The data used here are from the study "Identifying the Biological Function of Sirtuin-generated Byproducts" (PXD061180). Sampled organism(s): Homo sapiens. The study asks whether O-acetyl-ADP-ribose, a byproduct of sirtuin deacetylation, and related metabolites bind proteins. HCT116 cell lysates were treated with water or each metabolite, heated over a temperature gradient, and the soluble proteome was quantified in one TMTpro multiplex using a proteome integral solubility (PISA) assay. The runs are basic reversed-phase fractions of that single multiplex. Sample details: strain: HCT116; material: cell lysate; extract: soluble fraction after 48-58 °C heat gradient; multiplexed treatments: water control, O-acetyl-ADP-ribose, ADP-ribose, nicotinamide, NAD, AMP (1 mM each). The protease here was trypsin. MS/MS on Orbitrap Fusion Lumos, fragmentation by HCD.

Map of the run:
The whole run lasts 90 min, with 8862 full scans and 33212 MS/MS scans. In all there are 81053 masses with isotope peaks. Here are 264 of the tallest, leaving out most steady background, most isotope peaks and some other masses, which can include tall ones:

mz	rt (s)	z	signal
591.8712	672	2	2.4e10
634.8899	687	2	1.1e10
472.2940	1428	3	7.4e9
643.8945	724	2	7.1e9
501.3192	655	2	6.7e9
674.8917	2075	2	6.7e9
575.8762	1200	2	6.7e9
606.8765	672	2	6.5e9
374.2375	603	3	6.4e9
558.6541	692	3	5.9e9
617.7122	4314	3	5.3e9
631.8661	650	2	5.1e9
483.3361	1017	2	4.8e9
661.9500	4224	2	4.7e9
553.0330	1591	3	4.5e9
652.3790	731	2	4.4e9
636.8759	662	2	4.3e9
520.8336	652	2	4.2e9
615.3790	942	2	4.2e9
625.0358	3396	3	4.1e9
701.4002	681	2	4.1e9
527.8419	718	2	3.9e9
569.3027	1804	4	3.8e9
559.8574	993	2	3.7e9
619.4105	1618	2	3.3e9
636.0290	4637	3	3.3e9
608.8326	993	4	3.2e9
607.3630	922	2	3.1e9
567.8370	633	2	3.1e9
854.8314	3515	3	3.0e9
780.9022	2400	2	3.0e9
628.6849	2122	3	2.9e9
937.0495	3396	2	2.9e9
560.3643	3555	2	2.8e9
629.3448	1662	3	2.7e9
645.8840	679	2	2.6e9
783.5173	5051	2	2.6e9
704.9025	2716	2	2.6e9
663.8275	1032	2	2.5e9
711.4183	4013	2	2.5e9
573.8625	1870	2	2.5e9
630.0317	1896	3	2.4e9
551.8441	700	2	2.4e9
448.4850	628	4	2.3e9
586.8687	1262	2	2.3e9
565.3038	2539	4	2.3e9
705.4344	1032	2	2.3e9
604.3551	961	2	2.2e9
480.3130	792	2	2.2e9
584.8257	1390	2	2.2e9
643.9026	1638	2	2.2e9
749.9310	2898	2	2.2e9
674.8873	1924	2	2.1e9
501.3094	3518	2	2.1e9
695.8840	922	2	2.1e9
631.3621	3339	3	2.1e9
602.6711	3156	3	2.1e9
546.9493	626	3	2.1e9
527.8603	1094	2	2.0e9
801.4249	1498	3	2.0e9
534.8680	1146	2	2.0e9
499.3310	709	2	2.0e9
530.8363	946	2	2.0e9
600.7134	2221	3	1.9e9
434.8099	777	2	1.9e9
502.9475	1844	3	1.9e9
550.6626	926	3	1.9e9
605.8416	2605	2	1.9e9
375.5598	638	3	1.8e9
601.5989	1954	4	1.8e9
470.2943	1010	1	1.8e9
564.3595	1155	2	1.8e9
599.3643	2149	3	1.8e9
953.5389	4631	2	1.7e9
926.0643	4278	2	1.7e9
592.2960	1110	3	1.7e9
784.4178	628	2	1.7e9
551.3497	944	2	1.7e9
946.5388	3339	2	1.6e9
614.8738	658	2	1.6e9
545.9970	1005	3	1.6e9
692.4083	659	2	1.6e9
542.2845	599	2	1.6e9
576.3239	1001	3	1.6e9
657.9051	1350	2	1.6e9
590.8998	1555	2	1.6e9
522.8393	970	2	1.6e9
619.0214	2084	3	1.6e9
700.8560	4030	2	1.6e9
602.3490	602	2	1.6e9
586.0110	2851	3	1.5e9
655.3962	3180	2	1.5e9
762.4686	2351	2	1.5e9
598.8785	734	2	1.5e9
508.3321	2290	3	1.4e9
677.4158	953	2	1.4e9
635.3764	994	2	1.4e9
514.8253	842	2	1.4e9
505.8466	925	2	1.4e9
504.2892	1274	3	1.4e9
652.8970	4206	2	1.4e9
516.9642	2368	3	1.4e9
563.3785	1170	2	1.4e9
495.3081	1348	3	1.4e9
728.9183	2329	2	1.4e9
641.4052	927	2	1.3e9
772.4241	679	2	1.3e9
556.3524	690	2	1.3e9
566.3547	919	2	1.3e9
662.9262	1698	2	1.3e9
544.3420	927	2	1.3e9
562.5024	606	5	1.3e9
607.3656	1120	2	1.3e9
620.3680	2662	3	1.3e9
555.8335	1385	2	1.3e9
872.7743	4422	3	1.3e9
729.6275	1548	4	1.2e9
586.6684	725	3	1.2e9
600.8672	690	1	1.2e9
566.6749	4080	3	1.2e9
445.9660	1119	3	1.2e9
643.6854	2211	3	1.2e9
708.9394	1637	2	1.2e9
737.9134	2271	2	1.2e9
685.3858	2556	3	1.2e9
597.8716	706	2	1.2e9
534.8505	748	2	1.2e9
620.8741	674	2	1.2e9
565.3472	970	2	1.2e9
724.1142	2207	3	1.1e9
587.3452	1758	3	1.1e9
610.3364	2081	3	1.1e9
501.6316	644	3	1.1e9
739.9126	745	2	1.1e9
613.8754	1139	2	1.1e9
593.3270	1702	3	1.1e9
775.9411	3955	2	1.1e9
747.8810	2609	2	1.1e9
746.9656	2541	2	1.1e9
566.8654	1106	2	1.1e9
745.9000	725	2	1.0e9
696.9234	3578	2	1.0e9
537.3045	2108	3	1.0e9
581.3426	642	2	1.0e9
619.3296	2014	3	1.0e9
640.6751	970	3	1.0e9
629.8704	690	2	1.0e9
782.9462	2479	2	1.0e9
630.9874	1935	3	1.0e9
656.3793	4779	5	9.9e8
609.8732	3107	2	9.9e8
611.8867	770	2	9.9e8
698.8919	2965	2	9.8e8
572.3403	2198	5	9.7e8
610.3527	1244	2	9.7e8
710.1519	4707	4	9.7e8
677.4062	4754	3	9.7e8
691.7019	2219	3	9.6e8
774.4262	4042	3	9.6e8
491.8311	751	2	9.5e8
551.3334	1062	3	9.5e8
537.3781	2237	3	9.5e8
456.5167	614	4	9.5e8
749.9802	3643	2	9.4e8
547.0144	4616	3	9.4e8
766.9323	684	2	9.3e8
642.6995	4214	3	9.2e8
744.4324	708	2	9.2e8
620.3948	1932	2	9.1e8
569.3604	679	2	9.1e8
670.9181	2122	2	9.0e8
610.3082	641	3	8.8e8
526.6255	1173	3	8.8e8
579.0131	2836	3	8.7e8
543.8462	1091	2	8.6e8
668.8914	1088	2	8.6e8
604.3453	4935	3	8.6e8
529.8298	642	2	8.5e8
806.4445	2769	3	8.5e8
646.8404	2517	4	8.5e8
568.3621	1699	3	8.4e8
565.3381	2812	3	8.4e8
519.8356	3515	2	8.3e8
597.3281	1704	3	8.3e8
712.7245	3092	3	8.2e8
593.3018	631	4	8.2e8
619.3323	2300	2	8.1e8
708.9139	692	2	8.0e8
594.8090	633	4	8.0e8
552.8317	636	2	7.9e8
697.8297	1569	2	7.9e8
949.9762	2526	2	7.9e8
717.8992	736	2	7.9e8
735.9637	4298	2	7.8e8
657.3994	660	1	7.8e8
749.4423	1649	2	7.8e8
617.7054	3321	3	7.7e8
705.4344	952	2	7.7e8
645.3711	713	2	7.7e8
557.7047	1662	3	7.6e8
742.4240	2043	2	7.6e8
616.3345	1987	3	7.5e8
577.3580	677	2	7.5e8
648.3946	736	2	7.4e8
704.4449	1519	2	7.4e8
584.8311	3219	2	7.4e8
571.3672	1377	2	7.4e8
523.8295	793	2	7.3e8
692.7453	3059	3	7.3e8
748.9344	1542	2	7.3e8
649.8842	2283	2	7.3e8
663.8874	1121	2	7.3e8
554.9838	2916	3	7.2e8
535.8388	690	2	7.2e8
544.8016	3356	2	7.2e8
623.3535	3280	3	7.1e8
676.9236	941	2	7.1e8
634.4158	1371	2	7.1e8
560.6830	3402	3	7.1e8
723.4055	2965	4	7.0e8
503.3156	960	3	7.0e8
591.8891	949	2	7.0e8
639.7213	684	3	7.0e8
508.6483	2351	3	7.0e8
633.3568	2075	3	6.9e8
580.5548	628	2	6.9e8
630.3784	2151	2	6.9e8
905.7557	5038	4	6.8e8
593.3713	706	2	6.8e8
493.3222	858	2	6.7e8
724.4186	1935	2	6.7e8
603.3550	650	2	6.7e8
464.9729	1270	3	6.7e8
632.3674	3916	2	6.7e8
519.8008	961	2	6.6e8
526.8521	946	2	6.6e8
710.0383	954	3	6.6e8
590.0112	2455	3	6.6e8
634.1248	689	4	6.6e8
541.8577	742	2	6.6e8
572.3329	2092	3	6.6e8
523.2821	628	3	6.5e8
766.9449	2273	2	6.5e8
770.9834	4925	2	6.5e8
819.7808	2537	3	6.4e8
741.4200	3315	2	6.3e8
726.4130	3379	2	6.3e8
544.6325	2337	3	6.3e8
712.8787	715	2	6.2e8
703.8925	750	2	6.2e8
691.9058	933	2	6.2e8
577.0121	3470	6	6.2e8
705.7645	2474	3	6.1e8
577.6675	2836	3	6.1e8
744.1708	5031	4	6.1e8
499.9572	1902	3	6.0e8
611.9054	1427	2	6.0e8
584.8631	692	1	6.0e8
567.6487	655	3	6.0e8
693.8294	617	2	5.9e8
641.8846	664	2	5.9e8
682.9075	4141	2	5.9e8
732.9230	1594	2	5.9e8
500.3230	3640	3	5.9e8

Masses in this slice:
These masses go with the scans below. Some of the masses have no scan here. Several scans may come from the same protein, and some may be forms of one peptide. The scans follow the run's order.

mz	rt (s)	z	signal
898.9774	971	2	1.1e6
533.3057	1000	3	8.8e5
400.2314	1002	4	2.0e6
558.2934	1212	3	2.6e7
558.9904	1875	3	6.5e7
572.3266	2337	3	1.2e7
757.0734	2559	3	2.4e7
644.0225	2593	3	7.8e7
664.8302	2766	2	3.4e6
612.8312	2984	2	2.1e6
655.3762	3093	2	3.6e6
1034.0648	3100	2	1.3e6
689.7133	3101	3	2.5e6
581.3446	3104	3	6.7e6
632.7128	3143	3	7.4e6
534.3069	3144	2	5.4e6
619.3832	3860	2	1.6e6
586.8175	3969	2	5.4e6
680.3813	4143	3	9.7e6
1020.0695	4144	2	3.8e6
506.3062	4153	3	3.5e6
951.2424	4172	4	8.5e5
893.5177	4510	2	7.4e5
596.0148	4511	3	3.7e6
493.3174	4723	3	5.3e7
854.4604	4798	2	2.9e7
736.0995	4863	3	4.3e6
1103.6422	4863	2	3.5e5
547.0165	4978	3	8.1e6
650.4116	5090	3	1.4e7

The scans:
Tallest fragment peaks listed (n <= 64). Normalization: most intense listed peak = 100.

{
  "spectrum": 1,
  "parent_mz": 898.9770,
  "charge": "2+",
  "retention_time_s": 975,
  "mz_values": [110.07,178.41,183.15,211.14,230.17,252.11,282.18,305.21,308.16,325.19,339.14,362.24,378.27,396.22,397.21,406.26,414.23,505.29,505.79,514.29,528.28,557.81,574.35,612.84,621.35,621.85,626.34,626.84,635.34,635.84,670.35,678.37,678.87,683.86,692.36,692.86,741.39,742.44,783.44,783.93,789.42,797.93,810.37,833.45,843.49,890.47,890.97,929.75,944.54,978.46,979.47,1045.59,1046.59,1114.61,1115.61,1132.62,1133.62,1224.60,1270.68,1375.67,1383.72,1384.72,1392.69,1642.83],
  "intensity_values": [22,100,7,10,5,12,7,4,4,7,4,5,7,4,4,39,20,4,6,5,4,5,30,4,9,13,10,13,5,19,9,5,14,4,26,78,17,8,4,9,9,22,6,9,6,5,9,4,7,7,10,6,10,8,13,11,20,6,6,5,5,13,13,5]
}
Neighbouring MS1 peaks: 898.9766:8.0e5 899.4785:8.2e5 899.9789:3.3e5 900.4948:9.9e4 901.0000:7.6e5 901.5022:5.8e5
Best hit: [TMTpro]-TPAPATTTSHNPLAN, near certain
Identified fragments:
414.23 → y4
528.28 → y5
406.26 → b1
574.35 → b3
742.44 → b5
843.49 → b6
944.54 → b7
1045.59 → b8
1132.62 → b9
635.34 → b10(2+)
1383.72 → b11
692.36 → b11(2+)
396.22 → y4-H2O
397.21 → y4-NH3
1114.61 → b9-H2O
626.34 → b10-H2O(2+)
683.86 → b11-NH3(2+)
378.27 → a1
282.18 → PLA internal
325.19 → NPL internal
339.14 → SHN internal
110.07 → imm. H
305.21 → intact tag
626.84 → b10-H2O(2+) 13C

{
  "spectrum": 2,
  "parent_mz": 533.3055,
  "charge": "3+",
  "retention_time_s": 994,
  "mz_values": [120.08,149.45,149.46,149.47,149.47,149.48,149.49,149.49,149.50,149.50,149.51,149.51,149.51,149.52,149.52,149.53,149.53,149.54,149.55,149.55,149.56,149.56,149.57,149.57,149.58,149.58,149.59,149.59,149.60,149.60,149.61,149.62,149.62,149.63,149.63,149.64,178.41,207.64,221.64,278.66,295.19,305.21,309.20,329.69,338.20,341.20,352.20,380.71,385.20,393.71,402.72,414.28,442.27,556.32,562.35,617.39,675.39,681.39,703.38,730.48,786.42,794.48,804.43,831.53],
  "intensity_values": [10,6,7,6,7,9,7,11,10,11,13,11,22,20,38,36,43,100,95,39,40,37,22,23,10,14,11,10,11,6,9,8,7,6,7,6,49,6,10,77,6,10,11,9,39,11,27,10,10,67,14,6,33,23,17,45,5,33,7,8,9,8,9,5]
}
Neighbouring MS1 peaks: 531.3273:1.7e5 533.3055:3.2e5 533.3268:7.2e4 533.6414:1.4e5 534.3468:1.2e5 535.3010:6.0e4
Best hit: [TMTpro]-HNFTIM[Oxidation]T[Dehydrated]K[TMTpro], very likely
Identified fragments:
681.39 → y3
341.20 → y3(2+)
794.48 → y4
442.27 → b1
221.64 → b1(2+)
556.32 → b2
278.66 → b2(2+)
703.38 → b3
352.20 → b3(2+)
804.43 → b4
402.72 → b4(2+)
617.39 → y3-CH4SO
309.20 → y3-CH4SO(2+)
730.48 → y4-CH4SO
831.53 → y5-CH4SO
786.42 → b4-H2O
393.71 → b4-H2O(2+)
414.28 → a1
675.39 → a3
120.08 → imm. F
305.21 → intact tag

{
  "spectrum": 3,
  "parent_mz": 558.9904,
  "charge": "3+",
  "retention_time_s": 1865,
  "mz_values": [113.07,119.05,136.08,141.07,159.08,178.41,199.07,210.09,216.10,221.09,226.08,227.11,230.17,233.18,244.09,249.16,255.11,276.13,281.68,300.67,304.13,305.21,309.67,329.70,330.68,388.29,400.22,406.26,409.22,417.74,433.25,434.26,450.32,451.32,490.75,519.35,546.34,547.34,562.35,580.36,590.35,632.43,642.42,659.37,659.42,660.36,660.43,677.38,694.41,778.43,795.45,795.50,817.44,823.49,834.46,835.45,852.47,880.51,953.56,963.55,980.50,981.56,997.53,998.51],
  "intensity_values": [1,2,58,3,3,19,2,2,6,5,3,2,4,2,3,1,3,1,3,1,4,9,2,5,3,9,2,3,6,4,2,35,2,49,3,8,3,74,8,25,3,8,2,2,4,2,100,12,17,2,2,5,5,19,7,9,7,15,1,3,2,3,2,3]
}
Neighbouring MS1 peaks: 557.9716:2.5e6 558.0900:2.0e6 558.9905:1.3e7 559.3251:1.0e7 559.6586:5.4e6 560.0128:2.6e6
Best hit: [TMTpro]-EILYGTNEK[TMTpro], near certain
Identified fragments:
451.32 → y1
580.36 → y2
694.41 → y3
795.45 → y4
852.47 → y5
434.26 → b1
547.34 → b2
660.43 → b3
823.49 → b4
880.51 → b5
981.56 → b6
562.35 → y2-H2O
281.68 → y2-H2O(2+)
677.38 → y3-NH3
778.43 → y4-NH3
834.46 → y5-H2O
835.45 → y5-NH3
417.74 → y5-H2O(2+)
997.53 → y6-H2O
998.51 → y6-NH3
642.42 → b3-H2O
963.55 → b6-H2O
406.26 → a1
519.35 → a2
632.43 → a3
795.50 → a4
953.56 → a6
141.07 → GT-H2O internal
159.08 → GT internal
216.10 → TN internal
221.09 → YG internal
226.08 → NE-H2O internal
244.09 → NE internal
136.08 → imm. Y
305.21 → intact tag

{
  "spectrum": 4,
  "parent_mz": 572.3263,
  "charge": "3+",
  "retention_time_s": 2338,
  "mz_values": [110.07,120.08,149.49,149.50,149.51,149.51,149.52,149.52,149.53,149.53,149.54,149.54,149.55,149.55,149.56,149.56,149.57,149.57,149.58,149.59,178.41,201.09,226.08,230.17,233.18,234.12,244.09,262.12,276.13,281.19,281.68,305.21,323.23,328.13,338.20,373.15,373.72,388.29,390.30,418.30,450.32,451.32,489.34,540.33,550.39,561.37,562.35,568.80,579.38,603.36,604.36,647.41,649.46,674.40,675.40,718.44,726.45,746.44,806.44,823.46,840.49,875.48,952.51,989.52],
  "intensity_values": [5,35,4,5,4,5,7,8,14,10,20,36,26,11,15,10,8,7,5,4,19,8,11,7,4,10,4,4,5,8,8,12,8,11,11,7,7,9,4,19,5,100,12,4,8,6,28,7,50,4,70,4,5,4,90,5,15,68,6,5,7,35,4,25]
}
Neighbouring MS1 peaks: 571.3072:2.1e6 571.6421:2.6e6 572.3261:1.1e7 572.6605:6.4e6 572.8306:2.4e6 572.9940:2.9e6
Best hit: [TMTpro]-LADAAENFQK[TMTpro], near certain
Identified fragments:
451.32 → y1
579.38 → y2
726.45 → y3
840.49 → y4
418.30 → b1
489.34 → b2
604.36 → b3
675.40 → b4
746.44 → b5
875.48 → b6
989.52 → b7
561.37 → y2-H2O
562.35 → y2-NH3
281.68 → y2-NH3(2+)
823.46 → y4-NH3
952.51 → y5-NH3
390.30 → a1
647.41 → a4
718.44 → a5
201.09 → AE internal
226.08 → EN-H2O internal
234.12 → NF-CO internal
244.09 → EN internal
262.12 → NF internal
276.13 → FQ internal
120.08 → imm. F
305.21 → intact tag

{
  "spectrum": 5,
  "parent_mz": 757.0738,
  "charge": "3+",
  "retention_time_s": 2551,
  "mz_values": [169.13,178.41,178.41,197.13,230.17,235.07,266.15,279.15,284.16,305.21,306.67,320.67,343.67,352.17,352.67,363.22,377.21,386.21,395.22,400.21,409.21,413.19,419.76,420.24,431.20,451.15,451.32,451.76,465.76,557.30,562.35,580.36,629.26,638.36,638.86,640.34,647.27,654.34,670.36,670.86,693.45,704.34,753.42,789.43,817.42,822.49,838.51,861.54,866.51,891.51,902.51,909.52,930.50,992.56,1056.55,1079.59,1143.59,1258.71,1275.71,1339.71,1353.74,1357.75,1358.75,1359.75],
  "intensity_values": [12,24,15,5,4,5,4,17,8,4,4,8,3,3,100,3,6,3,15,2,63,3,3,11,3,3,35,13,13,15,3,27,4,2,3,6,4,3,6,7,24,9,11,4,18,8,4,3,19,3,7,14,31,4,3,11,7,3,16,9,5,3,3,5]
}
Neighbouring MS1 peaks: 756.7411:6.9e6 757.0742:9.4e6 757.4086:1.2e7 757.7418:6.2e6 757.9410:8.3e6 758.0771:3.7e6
Best hit: [TMTpro]-DHM[Oxidation]LIPVSM[Oxidation]SELEK[TMTpro], near certain
Identified fragments:
451.32 → y1
580.36 → y2
693.45 → y3
822.49 → y4
909.52 → y5
1056.55 → y6
1143.59 → y7
1339.71 → y9
670.36 → y9(2+)
420.24 → b1
557.30 → b2
279.15 → b2(2+)
704.34 → b3
352.67 → b3(2+)
817.42 → b4
409.21 → b4(2+)
930.50 → b5
465.76 → b5(2+)
562.35 → y2-H2O
891.51 → y5-H2O
992.56 → y6-CH4SO
1079.59 → y7-CH4SO
1275.71 → y9-CH4SO
638.36 → y9-CH4SO(2+)
640.34 → b3-CH4SO
343.67 → b3-H2O(2+)
753.42 → b4-CH4SO
400.21 → b4-H2O(2+)
866.51 → b5-CH4SO
789.43 → a4
902.51 → a5
169.13 → PV-CO internal
197.13 → PV internal
235.07 → SM[Oxidation] internal
266.15 → PVS-H2O internal
284.16 → PVS internal
431.20 → PVSM[Oxidation] internal
451.15 → SM[Oxidation]SE internal
647.27 → PVSM[Oxidation]SE internal
305.21 → intact tag
638.86 → y9-CH4SO(2+) 13C
670.86 → y9(2+) 13C

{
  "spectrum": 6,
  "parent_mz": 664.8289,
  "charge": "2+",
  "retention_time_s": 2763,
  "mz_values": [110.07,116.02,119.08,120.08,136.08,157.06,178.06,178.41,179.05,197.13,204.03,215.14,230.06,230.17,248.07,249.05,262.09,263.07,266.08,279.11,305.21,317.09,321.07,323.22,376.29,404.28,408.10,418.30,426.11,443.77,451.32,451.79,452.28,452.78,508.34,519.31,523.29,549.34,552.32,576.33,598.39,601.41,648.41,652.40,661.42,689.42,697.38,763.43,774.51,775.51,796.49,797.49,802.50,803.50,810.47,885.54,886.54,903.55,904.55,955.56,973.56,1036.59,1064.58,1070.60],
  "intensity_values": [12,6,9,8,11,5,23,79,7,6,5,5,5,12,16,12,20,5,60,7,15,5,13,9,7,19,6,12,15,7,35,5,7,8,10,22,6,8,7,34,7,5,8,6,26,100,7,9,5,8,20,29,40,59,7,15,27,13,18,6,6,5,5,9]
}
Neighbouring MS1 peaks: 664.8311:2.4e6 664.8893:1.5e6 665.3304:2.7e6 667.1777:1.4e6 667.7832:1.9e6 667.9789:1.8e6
Best hit: [TMTpro]-VDGLLTC[Carbamidomethyl]C[Carbamidomethyl]S, near certain
Identified fragments:
266.08 → y2
426.11 → y3
404.28 → b1
519.31 → b2
576.33 → b3
689.42 → b4
802.50 → b5
903.55 → b6
248.07 → y2-H2O
408.10 → y3-H2O
885.54 → b6-H2O
376.29 → a1
661.42 → a4
774.51 → a5
305.21 → intact tag

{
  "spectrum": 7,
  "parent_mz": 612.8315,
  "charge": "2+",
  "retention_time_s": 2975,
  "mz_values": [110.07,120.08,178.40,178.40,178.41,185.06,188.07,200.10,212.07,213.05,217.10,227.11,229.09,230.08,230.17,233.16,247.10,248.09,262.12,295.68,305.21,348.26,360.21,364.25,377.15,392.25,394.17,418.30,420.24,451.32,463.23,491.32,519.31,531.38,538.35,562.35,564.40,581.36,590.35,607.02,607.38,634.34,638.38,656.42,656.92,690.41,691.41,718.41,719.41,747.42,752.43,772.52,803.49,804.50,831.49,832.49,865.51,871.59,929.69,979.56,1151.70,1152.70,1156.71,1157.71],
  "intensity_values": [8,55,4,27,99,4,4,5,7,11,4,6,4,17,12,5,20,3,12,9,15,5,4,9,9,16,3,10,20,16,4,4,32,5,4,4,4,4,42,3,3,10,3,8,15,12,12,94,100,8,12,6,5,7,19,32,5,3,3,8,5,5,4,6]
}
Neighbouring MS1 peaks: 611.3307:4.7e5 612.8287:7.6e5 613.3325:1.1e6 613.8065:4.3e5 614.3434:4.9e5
Best hit: [TMTpro]-DVAQIFNN, near certain
Identified fragments:
247.10 → y2
394.17 → y3
420.24 → b1
519.31 → b2
590.35 → b3
718.41 → b4
831.49 → b5
229.09 → y2-H2O
230.08 → y2-NH3
377.15 → y3-NH3
392.25 → a1
491.32 → a2
562.35 → a3
690.41 → a4
803.49 → a5
120.08 → imm. F
305.21 → intact tag

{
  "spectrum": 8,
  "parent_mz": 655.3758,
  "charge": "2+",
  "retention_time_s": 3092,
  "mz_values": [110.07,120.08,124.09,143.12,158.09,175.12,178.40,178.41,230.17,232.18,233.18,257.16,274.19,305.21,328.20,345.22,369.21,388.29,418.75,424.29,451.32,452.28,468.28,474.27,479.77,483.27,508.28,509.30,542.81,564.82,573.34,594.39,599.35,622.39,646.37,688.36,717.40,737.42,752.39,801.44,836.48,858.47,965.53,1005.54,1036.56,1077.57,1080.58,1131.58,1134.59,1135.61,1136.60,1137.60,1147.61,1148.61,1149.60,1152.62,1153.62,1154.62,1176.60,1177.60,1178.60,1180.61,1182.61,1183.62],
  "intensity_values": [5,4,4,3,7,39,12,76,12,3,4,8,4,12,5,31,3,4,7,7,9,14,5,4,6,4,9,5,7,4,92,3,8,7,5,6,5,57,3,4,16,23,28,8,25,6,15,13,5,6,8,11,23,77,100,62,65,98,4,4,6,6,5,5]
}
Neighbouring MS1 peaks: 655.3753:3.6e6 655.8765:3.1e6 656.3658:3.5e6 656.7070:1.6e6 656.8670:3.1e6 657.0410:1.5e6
Best hit: [TMTpro]-FGLDVEAVR, near certain
Identified fragments:
175.12 → y1
274.19 → y2
345.22 → y3
474.27 → y4
573.34 → y5
688.36 → y6
801.44 → y7
858.47 → y8
452.28 → b1
509.30 → b2
622.39 → b3
737.42 → b4
836.48 → b5
965.53 → b6
1036.56 → b7
158.09 → y1-NH3
257.16 → y2-NH3
328.20 → y3-NH3
424.29 → a1
594.39 → a3
646.37 → p-H2O(2+)
120.08 → imm. F
305.21 → intact tag

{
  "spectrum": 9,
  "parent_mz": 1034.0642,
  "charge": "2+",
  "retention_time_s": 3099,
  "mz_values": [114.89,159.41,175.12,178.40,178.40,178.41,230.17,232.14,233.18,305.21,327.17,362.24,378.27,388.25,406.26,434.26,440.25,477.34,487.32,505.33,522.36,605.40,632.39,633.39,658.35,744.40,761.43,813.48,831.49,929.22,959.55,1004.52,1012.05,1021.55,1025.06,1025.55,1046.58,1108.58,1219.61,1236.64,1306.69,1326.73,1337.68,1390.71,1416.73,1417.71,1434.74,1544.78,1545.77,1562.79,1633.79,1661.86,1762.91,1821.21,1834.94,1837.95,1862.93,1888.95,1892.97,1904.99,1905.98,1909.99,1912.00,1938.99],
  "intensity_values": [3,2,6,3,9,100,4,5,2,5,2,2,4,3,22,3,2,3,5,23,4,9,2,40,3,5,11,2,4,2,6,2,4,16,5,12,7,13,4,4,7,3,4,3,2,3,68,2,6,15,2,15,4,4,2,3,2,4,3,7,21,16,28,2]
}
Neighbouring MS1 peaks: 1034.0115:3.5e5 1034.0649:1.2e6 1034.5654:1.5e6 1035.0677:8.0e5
Best hit: [TMTpro]-TVQPTQSPYPTQLFR, near certain
Identified fragments:
175.12 → y1
761.43 → y6
1021.55 → y8
1108.58 → y9
1236.64 → y10
1337.68 → y11
1434.74 → y12
1562.79 → y13
1661.86 → y14
406.26 → b1
505.33 → b2
633.39 → b3
831.49 → b5
959.55 → b6
1046.58 → b7
1306.69 → b9
744.40 → y6-NH3
1004.52 → y8-NH3
1219.61 → y10-NH3
1416.73 → y12-H2O
1417.71 → y12-NH3
1544.78 → y13-H2O
1545.77 → y13-NH3
487.32 → b2-H2O
813.48 → b5-H2O
378.27 → a1
477.34 → a2
605.40 → a3
1025.06 → p-H2O(2+)
1025.55 → p-NH3(2+)
327.17 → QPT internal
440.25 → PTQL internal
305.21 → intact tag

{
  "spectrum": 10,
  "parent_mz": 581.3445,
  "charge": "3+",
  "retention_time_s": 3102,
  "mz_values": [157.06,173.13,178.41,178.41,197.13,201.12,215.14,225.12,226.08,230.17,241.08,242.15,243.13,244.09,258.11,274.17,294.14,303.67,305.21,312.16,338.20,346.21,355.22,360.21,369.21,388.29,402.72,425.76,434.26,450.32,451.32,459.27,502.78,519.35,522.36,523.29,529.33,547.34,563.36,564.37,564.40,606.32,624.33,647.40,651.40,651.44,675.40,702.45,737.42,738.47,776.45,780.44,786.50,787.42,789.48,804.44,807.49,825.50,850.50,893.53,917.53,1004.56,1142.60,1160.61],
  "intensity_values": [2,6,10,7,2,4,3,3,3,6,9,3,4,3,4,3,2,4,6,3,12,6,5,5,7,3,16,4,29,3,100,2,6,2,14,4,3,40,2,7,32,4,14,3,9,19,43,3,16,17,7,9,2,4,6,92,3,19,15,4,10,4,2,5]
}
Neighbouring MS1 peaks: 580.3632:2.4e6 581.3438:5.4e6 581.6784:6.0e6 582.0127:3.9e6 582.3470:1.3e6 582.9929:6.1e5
Best hit: [TMTpro]-ELQELSSSIK[TMTpro], near certain
Identified fragments:
451.32 → y1
564.40 → y2
651.44 → y3
738.47 → y4
825.50 → y5
434.26 → b1
547.34 → b2
675.40 → b3
804.44 → b4
917.53 → b5
1004.56 → b6
807.49 → y5-H2O
529.33 → b2-H2O
787.42 → b4-NH3
1160.61 → b8-H2O
519.35 → a2
647.40 → a3
776.45 → a4
173.13 → LS-CO internal
201.12 → LS internal
215.14 → EL-CO internal
225.12 → EL-H2O internal
242.15 → LQ internal
243.13 → EL internal
258.11 → QE internal
305.21 → intact tag

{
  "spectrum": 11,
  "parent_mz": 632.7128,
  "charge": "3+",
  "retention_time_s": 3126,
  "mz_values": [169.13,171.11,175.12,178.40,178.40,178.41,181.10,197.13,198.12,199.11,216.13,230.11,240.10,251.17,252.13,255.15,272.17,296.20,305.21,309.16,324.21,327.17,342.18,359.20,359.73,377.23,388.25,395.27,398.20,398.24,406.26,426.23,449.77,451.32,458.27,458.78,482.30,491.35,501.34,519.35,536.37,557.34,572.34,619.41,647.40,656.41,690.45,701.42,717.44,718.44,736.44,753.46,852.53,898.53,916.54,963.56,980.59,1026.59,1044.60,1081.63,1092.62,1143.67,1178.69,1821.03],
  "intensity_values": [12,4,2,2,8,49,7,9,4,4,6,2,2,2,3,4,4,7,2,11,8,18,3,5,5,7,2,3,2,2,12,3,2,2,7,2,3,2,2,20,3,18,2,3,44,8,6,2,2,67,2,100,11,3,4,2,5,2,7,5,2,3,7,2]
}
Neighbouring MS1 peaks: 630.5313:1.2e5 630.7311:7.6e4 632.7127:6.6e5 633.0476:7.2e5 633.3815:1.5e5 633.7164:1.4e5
Best hit: [TMTpro]-TIQAPTQVPVVVSPR, near certain
Identified fragments:
175.12 → y1
272.17 → y2
359.20 → y3
458.27 → y4
557.34 → y5
656.41 → y6
753.46 → y7
377.23 → y7(2+)
852.53 → y8
980.59 → y9
1081.63 → y10
1178.69 → y11
406.26 → b1
519.35 → b2
647.40 → b3
718.44 → b4
916.54 → b6
1044.60 → b7
1143.67 → b8
255.15 → y2-NH3
342.18 → y3-NH3
736.44 → y7-NH3
963.56 → y9-NH3
501.34 → b2-H2O
701.42 → b4-NH3
898.53 → b6-H2O
1026.59 → b7-H2O
491.35 → a2
619.41 → a3
690.45 → a4
169.13 → VP-CO internal
171.11 → PT-CO internal
181.10 → PT-H2O internal
197.13 → VP internal
199.11 → PT internal
230.11 → TQ internal
296.20 → VPV internal
309.16 → PTQ-H2O internal
327.17 → PTQ internal
395.27 → VPVV internal
398.20 → QAPT internal
426.23 → PTQV internal
482.30 → PVVVS internal
305.21 → intact tag

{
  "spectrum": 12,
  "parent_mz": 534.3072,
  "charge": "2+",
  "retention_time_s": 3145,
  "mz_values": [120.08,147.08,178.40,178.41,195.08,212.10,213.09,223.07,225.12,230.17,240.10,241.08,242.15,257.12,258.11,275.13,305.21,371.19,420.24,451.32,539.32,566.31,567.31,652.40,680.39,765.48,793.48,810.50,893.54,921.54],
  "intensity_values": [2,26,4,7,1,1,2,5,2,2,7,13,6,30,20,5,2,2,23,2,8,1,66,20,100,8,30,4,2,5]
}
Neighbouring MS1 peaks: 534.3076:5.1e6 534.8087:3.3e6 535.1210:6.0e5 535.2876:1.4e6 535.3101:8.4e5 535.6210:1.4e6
Best hit: [TMTpro]-DLFLQGA, very likely
Identified fragments:
147.08 → y2
275.13 → y3
420.24 → b1
680.39 → b3
793.48 → b4
921.54 → b5
257.12 → y3-H2O
258.11 → y3-NH3
371.19 → y4-NH3
652.40 → a3
765.48 → a4
893.54 → a5
242.15 → LQ internal
120.08 → imm. F
305.21 → intact tag

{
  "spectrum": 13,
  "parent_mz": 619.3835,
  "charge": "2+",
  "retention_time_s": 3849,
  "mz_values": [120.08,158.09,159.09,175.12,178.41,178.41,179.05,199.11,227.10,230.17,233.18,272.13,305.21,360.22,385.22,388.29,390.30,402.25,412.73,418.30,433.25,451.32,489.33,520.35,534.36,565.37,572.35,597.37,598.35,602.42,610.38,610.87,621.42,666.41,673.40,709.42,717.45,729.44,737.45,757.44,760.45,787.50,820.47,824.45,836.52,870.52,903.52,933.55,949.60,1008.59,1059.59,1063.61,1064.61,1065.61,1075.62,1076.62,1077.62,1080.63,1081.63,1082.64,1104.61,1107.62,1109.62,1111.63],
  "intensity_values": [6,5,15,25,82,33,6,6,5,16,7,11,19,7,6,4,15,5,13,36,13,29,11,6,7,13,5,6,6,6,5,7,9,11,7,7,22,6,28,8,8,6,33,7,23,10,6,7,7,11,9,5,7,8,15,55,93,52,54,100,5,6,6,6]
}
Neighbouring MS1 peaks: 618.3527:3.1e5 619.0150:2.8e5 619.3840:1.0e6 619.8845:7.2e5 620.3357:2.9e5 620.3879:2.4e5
Best hit: [TMTpro]-IFTAVLNR, near certain
Identified fragments:
175.12 → y1
402.25 → y3
572.35 → y5
673.40 → y6
820.47 → y7
418.30 → b1
565.37 → b2
666.41 → b3
737.45 → b4
836.52 → b5
949.60 → b6
158.09 → y1-NH3
272.13 → y2-NH3
385.22 → y3-NH3
390.30 → a1
610.38 → p-H2O(2+)
610.87 → p-NH3(2+)
120.08 → imm. F
305.21 → intact tag

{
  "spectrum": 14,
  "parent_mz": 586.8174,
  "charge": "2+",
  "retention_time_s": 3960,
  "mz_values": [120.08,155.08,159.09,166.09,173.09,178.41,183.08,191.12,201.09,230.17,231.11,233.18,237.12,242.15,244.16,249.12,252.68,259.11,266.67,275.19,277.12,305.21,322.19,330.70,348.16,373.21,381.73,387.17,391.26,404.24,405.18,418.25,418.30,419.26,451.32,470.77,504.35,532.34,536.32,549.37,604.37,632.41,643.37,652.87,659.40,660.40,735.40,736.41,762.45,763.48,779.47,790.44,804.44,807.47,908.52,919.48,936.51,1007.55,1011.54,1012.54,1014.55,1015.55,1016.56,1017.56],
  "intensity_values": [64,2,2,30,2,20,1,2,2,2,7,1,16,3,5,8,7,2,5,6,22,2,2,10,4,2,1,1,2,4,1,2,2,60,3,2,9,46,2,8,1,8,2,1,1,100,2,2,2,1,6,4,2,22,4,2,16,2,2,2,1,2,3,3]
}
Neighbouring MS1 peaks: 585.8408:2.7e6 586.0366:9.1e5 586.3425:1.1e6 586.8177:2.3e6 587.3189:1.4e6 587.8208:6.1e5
Best hit: [TMTpro]-NIQFEAF, near certain
Identified fragments:
166.09 → y1
237.12 → y2
419.26 → b1
532.34 → b2
660.40 → b3
807.47 → b4
936.51 → b5
1007.55 → b6
348.16 → y3-H2O
643.37 → b3-NH3
790.44 → b4-NH3
919.48 → b5-NH3
391.26 → a1
504.35 → a2
632.41 → a3
779.47 → a4
908.52 → a5
173.09 → EA-CO internal
183.08 → EA-H2O internal
201.09 → EA internal
242.15 → IQ internal
249.12 → FE-CO internal
259.11 → FE-H2O internal
277.12 → FE internal
387.17 → QFE-H2O internal
405.18 → QFE internal
120.08 → imm. F
305.21 → intact tag

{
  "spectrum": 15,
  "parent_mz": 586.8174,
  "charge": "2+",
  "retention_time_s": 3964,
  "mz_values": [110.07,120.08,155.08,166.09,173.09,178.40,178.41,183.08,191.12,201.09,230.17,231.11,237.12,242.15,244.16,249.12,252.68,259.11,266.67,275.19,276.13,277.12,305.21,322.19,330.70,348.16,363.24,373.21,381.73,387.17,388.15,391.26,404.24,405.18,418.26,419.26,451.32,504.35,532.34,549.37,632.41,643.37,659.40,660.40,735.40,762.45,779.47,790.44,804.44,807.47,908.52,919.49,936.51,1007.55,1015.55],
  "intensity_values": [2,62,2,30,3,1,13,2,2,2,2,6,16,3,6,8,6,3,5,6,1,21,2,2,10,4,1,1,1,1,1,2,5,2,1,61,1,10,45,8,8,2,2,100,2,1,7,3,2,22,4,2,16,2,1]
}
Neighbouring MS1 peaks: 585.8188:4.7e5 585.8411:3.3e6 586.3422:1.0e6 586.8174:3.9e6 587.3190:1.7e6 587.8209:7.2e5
The same precursor as scan 14 and at about the same time. Recurring here: that scan's b1, b2, b3, b4, b5, b6, y1 and y2.
Best hit: [TMTpro]-NIQFEAF, near certain
Identified fragments:
166.09 → y1
237.12 → y2
419.26 → b1
532.34 → b2
660.40 → b3
807.47 → b4
936.51 → b5
1007.55 → b6
348.16 → y3-H2O
643.37 → b3-NH3
790.44 → b4-NH3
919.49 → b5-NH3
391.26 → a1
504.35 → a2
632.41 → a3
779.47 → a4
908.52 → a5
173.09 → EA-CO internal
183.08 → EA-H2O internal
201.09 → EA internal
242.15 → IQ internal
249.12 → FE-CO internal
259.11 → FE-H2O internal
276.13 → QF internal
277.12 → FE internal
387.17 → QFE-H2O internal
405.18 → QFE internal
120.08 → imm. F
305.21 → intact tag

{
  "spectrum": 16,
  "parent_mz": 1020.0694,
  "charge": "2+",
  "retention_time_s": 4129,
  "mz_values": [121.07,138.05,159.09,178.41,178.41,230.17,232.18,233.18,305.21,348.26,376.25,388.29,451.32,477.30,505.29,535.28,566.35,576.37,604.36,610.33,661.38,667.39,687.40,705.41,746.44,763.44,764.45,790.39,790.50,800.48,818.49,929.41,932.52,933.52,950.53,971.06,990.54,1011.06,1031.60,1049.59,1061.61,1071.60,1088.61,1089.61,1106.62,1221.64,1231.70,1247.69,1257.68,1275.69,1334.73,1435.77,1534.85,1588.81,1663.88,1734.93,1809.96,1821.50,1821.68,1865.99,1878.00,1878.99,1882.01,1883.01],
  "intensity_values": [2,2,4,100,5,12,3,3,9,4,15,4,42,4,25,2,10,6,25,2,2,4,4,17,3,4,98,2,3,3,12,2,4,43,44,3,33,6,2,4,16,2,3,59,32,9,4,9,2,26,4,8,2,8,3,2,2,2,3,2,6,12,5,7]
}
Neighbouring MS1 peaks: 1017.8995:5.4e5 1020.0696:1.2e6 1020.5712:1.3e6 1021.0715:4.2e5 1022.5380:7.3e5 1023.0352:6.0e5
Best hit: [TMTpro]-AEVTLDGVWPTDK[TMTpro], near certain
Identified fragments:
451.32 → y1
566.35 → y2
667.39 → y3
764.45 → y4
950.53 → y5
1049.59 → y6
1106.62 → y7
1221.64 → y8
1334.73 → y9
1435.77 → y10
1534.85 → y11
1663.88 → y12
376.25 → b1
505.29 → b2
604.36 → b3
705.41 → b4
818.49 → b5
933.52 → b6
990.54 → b7
1089.61 → b8
1275.69 → b9
1588.81 → b12
746.44 → y4-H2O
932.52 → y5-H2O
1088.61 → y7-H2O
687.40 → b4-H2O
800.48 → b5-H2O
1071.60 → b8-H2O
1257.68 → b9-H2O
348.26 → a1
477.30 → a2
576.37 → a3
790.50 → a5
1061.61 → a8
1247.69 → a9
1011.06 → p-H2O(2+)
159.09 → imm. W
305.21 → intact tag

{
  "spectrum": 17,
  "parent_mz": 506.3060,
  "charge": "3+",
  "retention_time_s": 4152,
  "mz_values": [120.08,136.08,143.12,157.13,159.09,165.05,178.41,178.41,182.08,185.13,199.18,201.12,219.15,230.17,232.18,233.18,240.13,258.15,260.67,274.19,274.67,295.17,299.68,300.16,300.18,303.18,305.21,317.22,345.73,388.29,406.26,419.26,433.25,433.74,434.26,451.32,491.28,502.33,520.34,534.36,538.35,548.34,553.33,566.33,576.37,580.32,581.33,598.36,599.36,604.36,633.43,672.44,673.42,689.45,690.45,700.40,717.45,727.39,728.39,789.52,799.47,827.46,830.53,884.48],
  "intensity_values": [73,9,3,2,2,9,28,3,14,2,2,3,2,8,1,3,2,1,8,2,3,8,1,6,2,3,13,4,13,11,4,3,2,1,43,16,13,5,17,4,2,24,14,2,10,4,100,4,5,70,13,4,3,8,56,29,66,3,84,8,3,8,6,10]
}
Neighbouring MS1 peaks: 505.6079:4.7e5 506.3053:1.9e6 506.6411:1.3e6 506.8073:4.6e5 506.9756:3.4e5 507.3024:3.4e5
Best hit: [TMTpro]-EFFVGLS[Dehydrated]K[TMTpro], very likely
Identified fragments:
451.32 → y1
520.34 → y2
260.67 → y2(2+)
633.43 → y3
317.22 → y3(2+)
690.45 → y4
345.73 → y4(2+)
789.52 → y5
434.26 → b1
581.33 → b2
728.39 → b3
827.46 → b4
884.48 → b5
502.33 → y2-H2O
672.44 → y4-H2O
673.42 → y4-NH3
406.26 → a1
553.33 → a2
700.40 → a3
799.47 → a4
240.13 → GLS[Dehydrated] internal
120.08 → imm. F
305.21 → intact tag

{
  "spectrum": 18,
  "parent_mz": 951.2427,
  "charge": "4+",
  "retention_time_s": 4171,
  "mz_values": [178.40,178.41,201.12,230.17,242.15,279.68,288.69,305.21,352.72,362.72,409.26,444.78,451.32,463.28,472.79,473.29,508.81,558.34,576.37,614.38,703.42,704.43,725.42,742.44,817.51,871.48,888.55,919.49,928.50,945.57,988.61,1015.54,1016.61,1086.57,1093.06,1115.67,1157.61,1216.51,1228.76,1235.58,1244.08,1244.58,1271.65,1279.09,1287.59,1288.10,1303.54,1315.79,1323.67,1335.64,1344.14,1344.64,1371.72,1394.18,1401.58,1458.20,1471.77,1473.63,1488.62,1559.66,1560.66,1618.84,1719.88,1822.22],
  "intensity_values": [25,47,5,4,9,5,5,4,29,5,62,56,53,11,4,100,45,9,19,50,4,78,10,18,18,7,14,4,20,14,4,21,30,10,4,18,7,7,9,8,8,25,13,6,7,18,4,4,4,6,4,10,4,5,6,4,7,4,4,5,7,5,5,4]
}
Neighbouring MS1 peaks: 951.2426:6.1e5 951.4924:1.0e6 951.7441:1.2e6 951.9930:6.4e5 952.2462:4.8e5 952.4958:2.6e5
Best hit: [TMTpro]-GTLQLAGAVISPSDEDSHTFTVNAASGEQYK[TMTpro], near certain
Identified fragments:
451.32 → y1
614.38 → y2
742.44 → y3
871.48 → y4
928.50 → y5
1015.54 → y6
1086.57 → y7
1157.61 → y8
1271.65 → y9
1471.77 → y11
1618.84 → y12
1719.88 → y13
1244.08 → y20(2+)
1287.59 → y21(2+)
1344.14 → y22(2+)
463.28 → b2
576.37 → b3
704.43 → b4
817.51 → b5
888.55 → b6
945.57 → b7
1016.61 → b8
1115.67 → b9
1228.76 → b10
1315.79 → b11
725.42 → y3-NH3
1235.58 → y20-NH3(2+)
1279.09 → y21-NH3(2+)
1335.64 → y22-NH3(2+)
988.61 → a8
201.12 → IS internal
242.15 → LQ internal
305.21 → intact tag
1288.10 → y21(2+) 13C
1344.64 → y22(2+) 13C

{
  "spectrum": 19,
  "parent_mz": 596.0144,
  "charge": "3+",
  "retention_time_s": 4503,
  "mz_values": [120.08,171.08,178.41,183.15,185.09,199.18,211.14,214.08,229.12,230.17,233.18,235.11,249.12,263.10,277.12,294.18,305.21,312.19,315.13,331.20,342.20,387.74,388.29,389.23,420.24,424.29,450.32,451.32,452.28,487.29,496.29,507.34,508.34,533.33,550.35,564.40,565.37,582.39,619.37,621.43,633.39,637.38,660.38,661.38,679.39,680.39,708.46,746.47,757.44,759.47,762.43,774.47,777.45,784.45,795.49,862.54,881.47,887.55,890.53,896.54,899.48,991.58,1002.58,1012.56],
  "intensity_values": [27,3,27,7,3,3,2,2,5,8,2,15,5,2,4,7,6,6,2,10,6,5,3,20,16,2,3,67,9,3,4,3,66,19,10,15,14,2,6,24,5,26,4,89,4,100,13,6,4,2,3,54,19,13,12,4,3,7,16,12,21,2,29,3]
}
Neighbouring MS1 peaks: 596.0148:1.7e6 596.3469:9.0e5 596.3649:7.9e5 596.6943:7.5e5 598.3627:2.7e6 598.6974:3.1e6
Best hit: [TMTpro]-DLQLIDFEGK[TMTpro], near certain
Identified fragments:
451.32 → y1
508.34 → y2
637.38 → y3
784.45 → y4
899.48 → y5
1012.56 → y6
420.24 → b1
533.33 → b2
661.38 → b3
774.47 → b4
887.55 → b5
1002.58 → b6
619.37 → y3-H2O
881.47 → y5-H2O
757.44 → b4-NH3
633.39 → a3
746.47 → a4
229.12 → ID internal
235.11 → DF-CO internal
249.12 → FE-CO internal
263.10 → DF internal
277.12 → FE internal
342.20 → LID internal
120.08 → imm. F
305.21 → intact tag

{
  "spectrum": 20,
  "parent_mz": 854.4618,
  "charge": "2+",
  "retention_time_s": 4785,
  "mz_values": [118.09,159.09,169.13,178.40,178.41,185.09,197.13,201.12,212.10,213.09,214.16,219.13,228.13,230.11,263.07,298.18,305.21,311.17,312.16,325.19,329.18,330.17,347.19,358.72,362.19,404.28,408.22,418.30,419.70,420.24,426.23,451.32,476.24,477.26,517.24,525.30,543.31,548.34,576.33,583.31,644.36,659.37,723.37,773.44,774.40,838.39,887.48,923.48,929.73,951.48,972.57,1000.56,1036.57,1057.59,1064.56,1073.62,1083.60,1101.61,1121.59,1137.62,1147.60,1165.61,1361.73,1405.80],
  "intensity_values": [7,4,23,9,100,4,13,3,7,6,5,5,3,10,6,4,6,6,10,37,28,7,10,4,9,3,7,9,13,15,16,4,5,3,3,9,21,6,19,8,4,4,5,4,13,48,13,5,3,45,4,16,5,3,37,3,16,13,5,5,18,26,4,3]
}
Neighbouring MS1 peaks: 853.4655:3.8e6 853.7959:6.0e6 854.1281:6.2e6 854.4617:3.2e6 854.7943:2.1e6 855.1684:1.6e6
Best hit: [TMTpro]-DGVM[Oxidation]DLLTPVQTV, near certain
Identified fragments:
118.09 → y1
219.13 → y2
347.19 → y3
543.31 → y5
644.36 → y6
420.24 → b1
477.26 → b2
576.33 → b3
723.37 → b4
838.39 → b5
951.48 → b6
1064.56 → b7
1165.61 → b8
1361.73 → b10
201.12 → y2-H2O
329.18 → y3-H2O
330.17 → y3-NH3
525.30 → y5-H2O
659.37 → b4-CH4SO
774.40 → b5-CH4SO
887.48 → b6-CH4SO
1000.56 → b7-CH4SO
1101.61 → b8-CH4SO
1147.60 → b8-H2O
548.34 → a3
923.48 → a6
1036.57 → a7
1137.62 → a8
169.13 → PV-CO internal
197.13 → PV internal
212.10 → QT-H2O internal
228.13 → VQ internal
230.11 → QT internal
263.07 → M[Oxidation]D internal
298.18 → TPV internal
325.19 → PVQ internal
426.23 → TPVQ internal
305.21 → intact tag

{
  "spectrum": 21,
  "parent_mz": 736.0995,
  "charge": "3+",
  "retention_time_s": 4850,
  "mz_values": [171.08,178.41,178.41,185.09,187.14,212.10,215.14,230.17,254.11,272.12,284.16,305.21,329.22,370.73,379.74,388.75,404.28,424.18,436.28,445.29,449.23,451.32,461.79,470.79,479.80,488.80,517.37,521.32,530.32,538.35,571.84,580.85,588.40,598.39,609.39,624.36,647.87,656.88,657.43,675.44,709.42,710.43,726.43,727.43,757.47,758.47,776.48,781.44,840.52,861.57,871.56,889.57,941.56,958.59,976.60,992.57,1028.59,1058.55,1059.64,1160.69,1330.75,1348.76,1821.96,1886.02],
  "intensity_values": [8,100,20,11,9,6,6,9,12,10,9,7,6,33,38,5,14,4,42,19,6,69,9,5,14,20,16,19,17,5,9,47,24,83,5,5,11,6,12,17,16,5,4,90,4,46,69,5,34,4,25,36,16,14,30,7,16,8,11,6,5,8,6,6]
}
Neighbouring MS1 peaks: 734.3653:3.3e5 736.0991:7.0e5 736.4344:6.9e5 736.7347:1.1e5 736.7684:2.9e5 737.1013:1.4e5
Best hit: [TMTpro]-VLASTISTTSTIEFK[TMTpro], near certain
Identified fragments:
451.32 → y1
598.39 → y2
727.43 → y3
840.52 → y4
941.56 → y5
1028.59 → y6
404.28 → b1
517.37 → b2
588.40 → b3
675.44 → b4
776.48 → b5
889.57 → b6
976.60 → b7
709.42 → y3-H2O
657.43 → b4-H2O
758.47 → b5-H2O
871.56 → b6-H2O
958.59 → b7-H2O
1059.64 → b8-H2O
1160.69 → b9-H2O
1348.76 → b11-H2O
861.57 → a6
187.14 → TI-CO internal
215.14 → TI internal
305.21 → intact tag

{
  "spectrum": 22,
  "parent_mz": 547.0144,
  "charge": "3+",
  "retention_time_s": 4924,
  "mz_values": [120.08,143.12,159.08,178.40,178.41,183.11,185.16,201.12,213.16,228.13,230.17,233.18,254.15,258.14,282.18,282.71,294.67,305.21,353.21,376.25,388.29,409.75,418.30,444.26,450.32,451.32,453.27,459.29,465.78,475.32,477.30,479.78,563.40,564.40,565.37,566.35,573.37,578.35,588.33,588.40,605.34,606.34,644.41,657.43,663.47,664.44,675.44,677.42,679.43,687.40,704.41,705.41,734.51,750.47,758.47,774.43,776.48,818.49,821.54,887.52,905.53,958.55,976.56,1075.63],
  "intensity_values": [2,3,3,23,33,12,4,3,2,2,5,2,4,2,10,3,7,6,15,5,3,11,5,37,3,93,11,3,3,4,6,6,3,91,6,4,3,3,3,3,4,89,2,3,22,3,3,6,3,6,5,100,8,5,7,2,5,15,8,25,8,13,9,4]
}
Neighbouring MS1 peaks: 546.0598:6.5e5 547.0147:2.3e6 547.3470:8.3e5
Best hit: [TMTpro]-ATEVLSAVLK[TMTpro], near certain
Identified fragments:
451.32 → y1
564.40 → y2
282.71 → y2(2+)
663.47 → y3
734.51 → y4
821.54 → y5
376.25 → b1
477.30 → b2
606.34 → b3
705.41 → b4
818.49 → b5
905.53 → b6
976.56 → b7
1075.63 → b8
459.29 → b2-H2O
588.33 → b3-H2O
687.40 → b4-H2O
887.52 → b6-H2O
958.55 → b7-H2O
578.35 → a3
677.42 → a4
159.08 → SA internal
183.11 → LS-H2O internal
185.16 → VL-CO internal
201.12 → LS internal
213.16 → VL internal
258.14 → SAV internal
305.21 → intact tag

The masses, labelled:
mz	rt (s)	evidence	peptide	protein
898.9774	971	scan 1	[TMTpro]-TPAPATTTSHNPLAN	RPRD2
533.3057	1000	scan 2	[TMTpro]-HNFTIM[Oxidation]T[Dehydrated]K[TMTpro]	CAB39
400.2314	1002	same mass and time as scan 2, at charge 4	[TMTpro]-HNFTIM[Oxidation]T[Dehydrated]K[TMTpro]	CAB39
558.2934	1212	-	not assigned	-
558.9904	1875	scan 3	[TMTpro]-EILYGTNEK[TMTpro]	CAB39
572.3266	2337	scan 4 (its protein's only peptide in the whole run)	[TMTpro]-LADAAENFQK[TMTpro]	CACNA2D2 (rests on one peptide)
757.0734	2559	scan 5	[TMTpro]-DHM[Oxidation]LIPVSM[Oxidation]SELEK[TMTpro]	DDAH1
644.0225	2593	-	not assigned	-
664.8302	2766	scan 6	[TMTpro]-VDGLLTC[Carbamidomethyl]C[Carbamidomethyl]S	DDAH1
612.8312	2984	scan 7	[TMTpro]-DVAQIFNN	CAB39
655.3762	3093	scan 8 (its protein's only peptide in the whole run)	[TMTpro]-FGLDVEAVR	SPATA20 (rests on one peptide)
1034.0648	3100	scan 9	[TMTpro]-TVQPTQSPYPTQLFR	ELF1
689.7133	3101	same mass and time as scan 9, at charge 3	[TMTpro]-TVQPTQSPYPTQLFR	ELF1
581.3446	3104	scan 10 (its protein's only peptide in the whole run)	[TMTpro]-ELQELSSSIK[TMTpro]	UFL1 (rests on one peptide)
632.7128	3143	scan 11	[TMTpro]-TIQAPTQVPVVVSPR	ELF1
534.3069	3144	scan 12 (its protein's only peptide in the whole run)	[TMTpro]-DLFLQGA	DPP7 (rests on one peptide)
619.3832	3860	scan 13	[TMTpro]-IFTAVLNR	RHOT1 (or a close relative)
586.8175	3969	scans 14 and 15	[TMTpro]-NIQFEAF	CAB39 (or a close relative)
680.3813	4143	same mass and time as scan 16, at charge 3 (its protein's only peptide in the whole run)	[TMTpro]-AEVTLDGVWPTDK[TMTpro]	NUP98 (rests on one peptide)
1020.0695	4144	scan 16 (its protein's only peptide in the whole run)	[TMTpro]-AEVTLDGVWPTDK[TMTpro]	NUP98 (rests on one peptide)
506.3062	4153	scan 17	[TMTpro]-EFFVGLS[Dehydrated]K[TMTpro]	DDAH1 (or a close relative)
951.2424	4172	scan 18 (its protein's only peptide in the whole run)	[TMTpro]-GTLQLAGAVISPSDEDSHTFTVNAASGEQYK[TMTpro]	OSBPL11 (rests on one peptide)
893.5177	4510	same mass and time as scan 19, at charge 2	[TMTpro]-DLQLIDFEGK[TMTpro]	CAB39 (or a close relative)
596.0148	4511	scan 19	[TMTpro]-DLQLIDFEGK[TMTpro]	CAB39 (or a close relative)
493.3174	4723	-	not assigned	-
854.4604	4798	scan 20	[TMTpro]-DGVM[Oxidation]DLLTPVQTV	PARS2
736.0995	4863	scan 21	[TMTpro]-VLASTISTTSTIEFK[TMTpro]	RPRD2
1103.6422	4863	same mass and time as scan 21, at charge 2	[TMTpro]-VLASTISTTSTIEFK[TMTpro]	RPRD2
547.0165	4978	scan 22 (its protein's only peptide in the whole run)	[TMTpro]-ATEVLSAVLK[TMTpro]	TANGO6 (rests on one peptide)
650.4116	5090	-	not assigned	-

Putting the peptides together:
- Scans 1 and 21: 2 peptides of Regulation of nuclear pre-mRNA domain-containing protein 2 (RPRD2, Q5VT52). These scans cover residues 495-509 and 996-1010 of its 1461 residues.
- Scans 2, 3, 7, 14, 15 and 19: 5 peptides of Calcium-binding protein 39 (CAB39, Q9Y376). These scans cover residues 52-60, 86-95, 97-104, 241-248 and 269-275 of its 341 residues. 2 of the peptides could also come from a close relative.
- Scans 5, 6 and 17: 3 peptides of N(G),N(G)-dimethylarginine dimethylaminohydrolase 1 (DDAH1, O94760). These scans cover residues 137-144 and 254-276 of its 285 residues. 1 of the peptides could also come from a close relative.
- Scans 9 and 11: 2 peptides of ETS-related transcription factor Elf-1 (ELF1, P32519). These scans cover residues 370-384 and 420-434 of its 619 residues.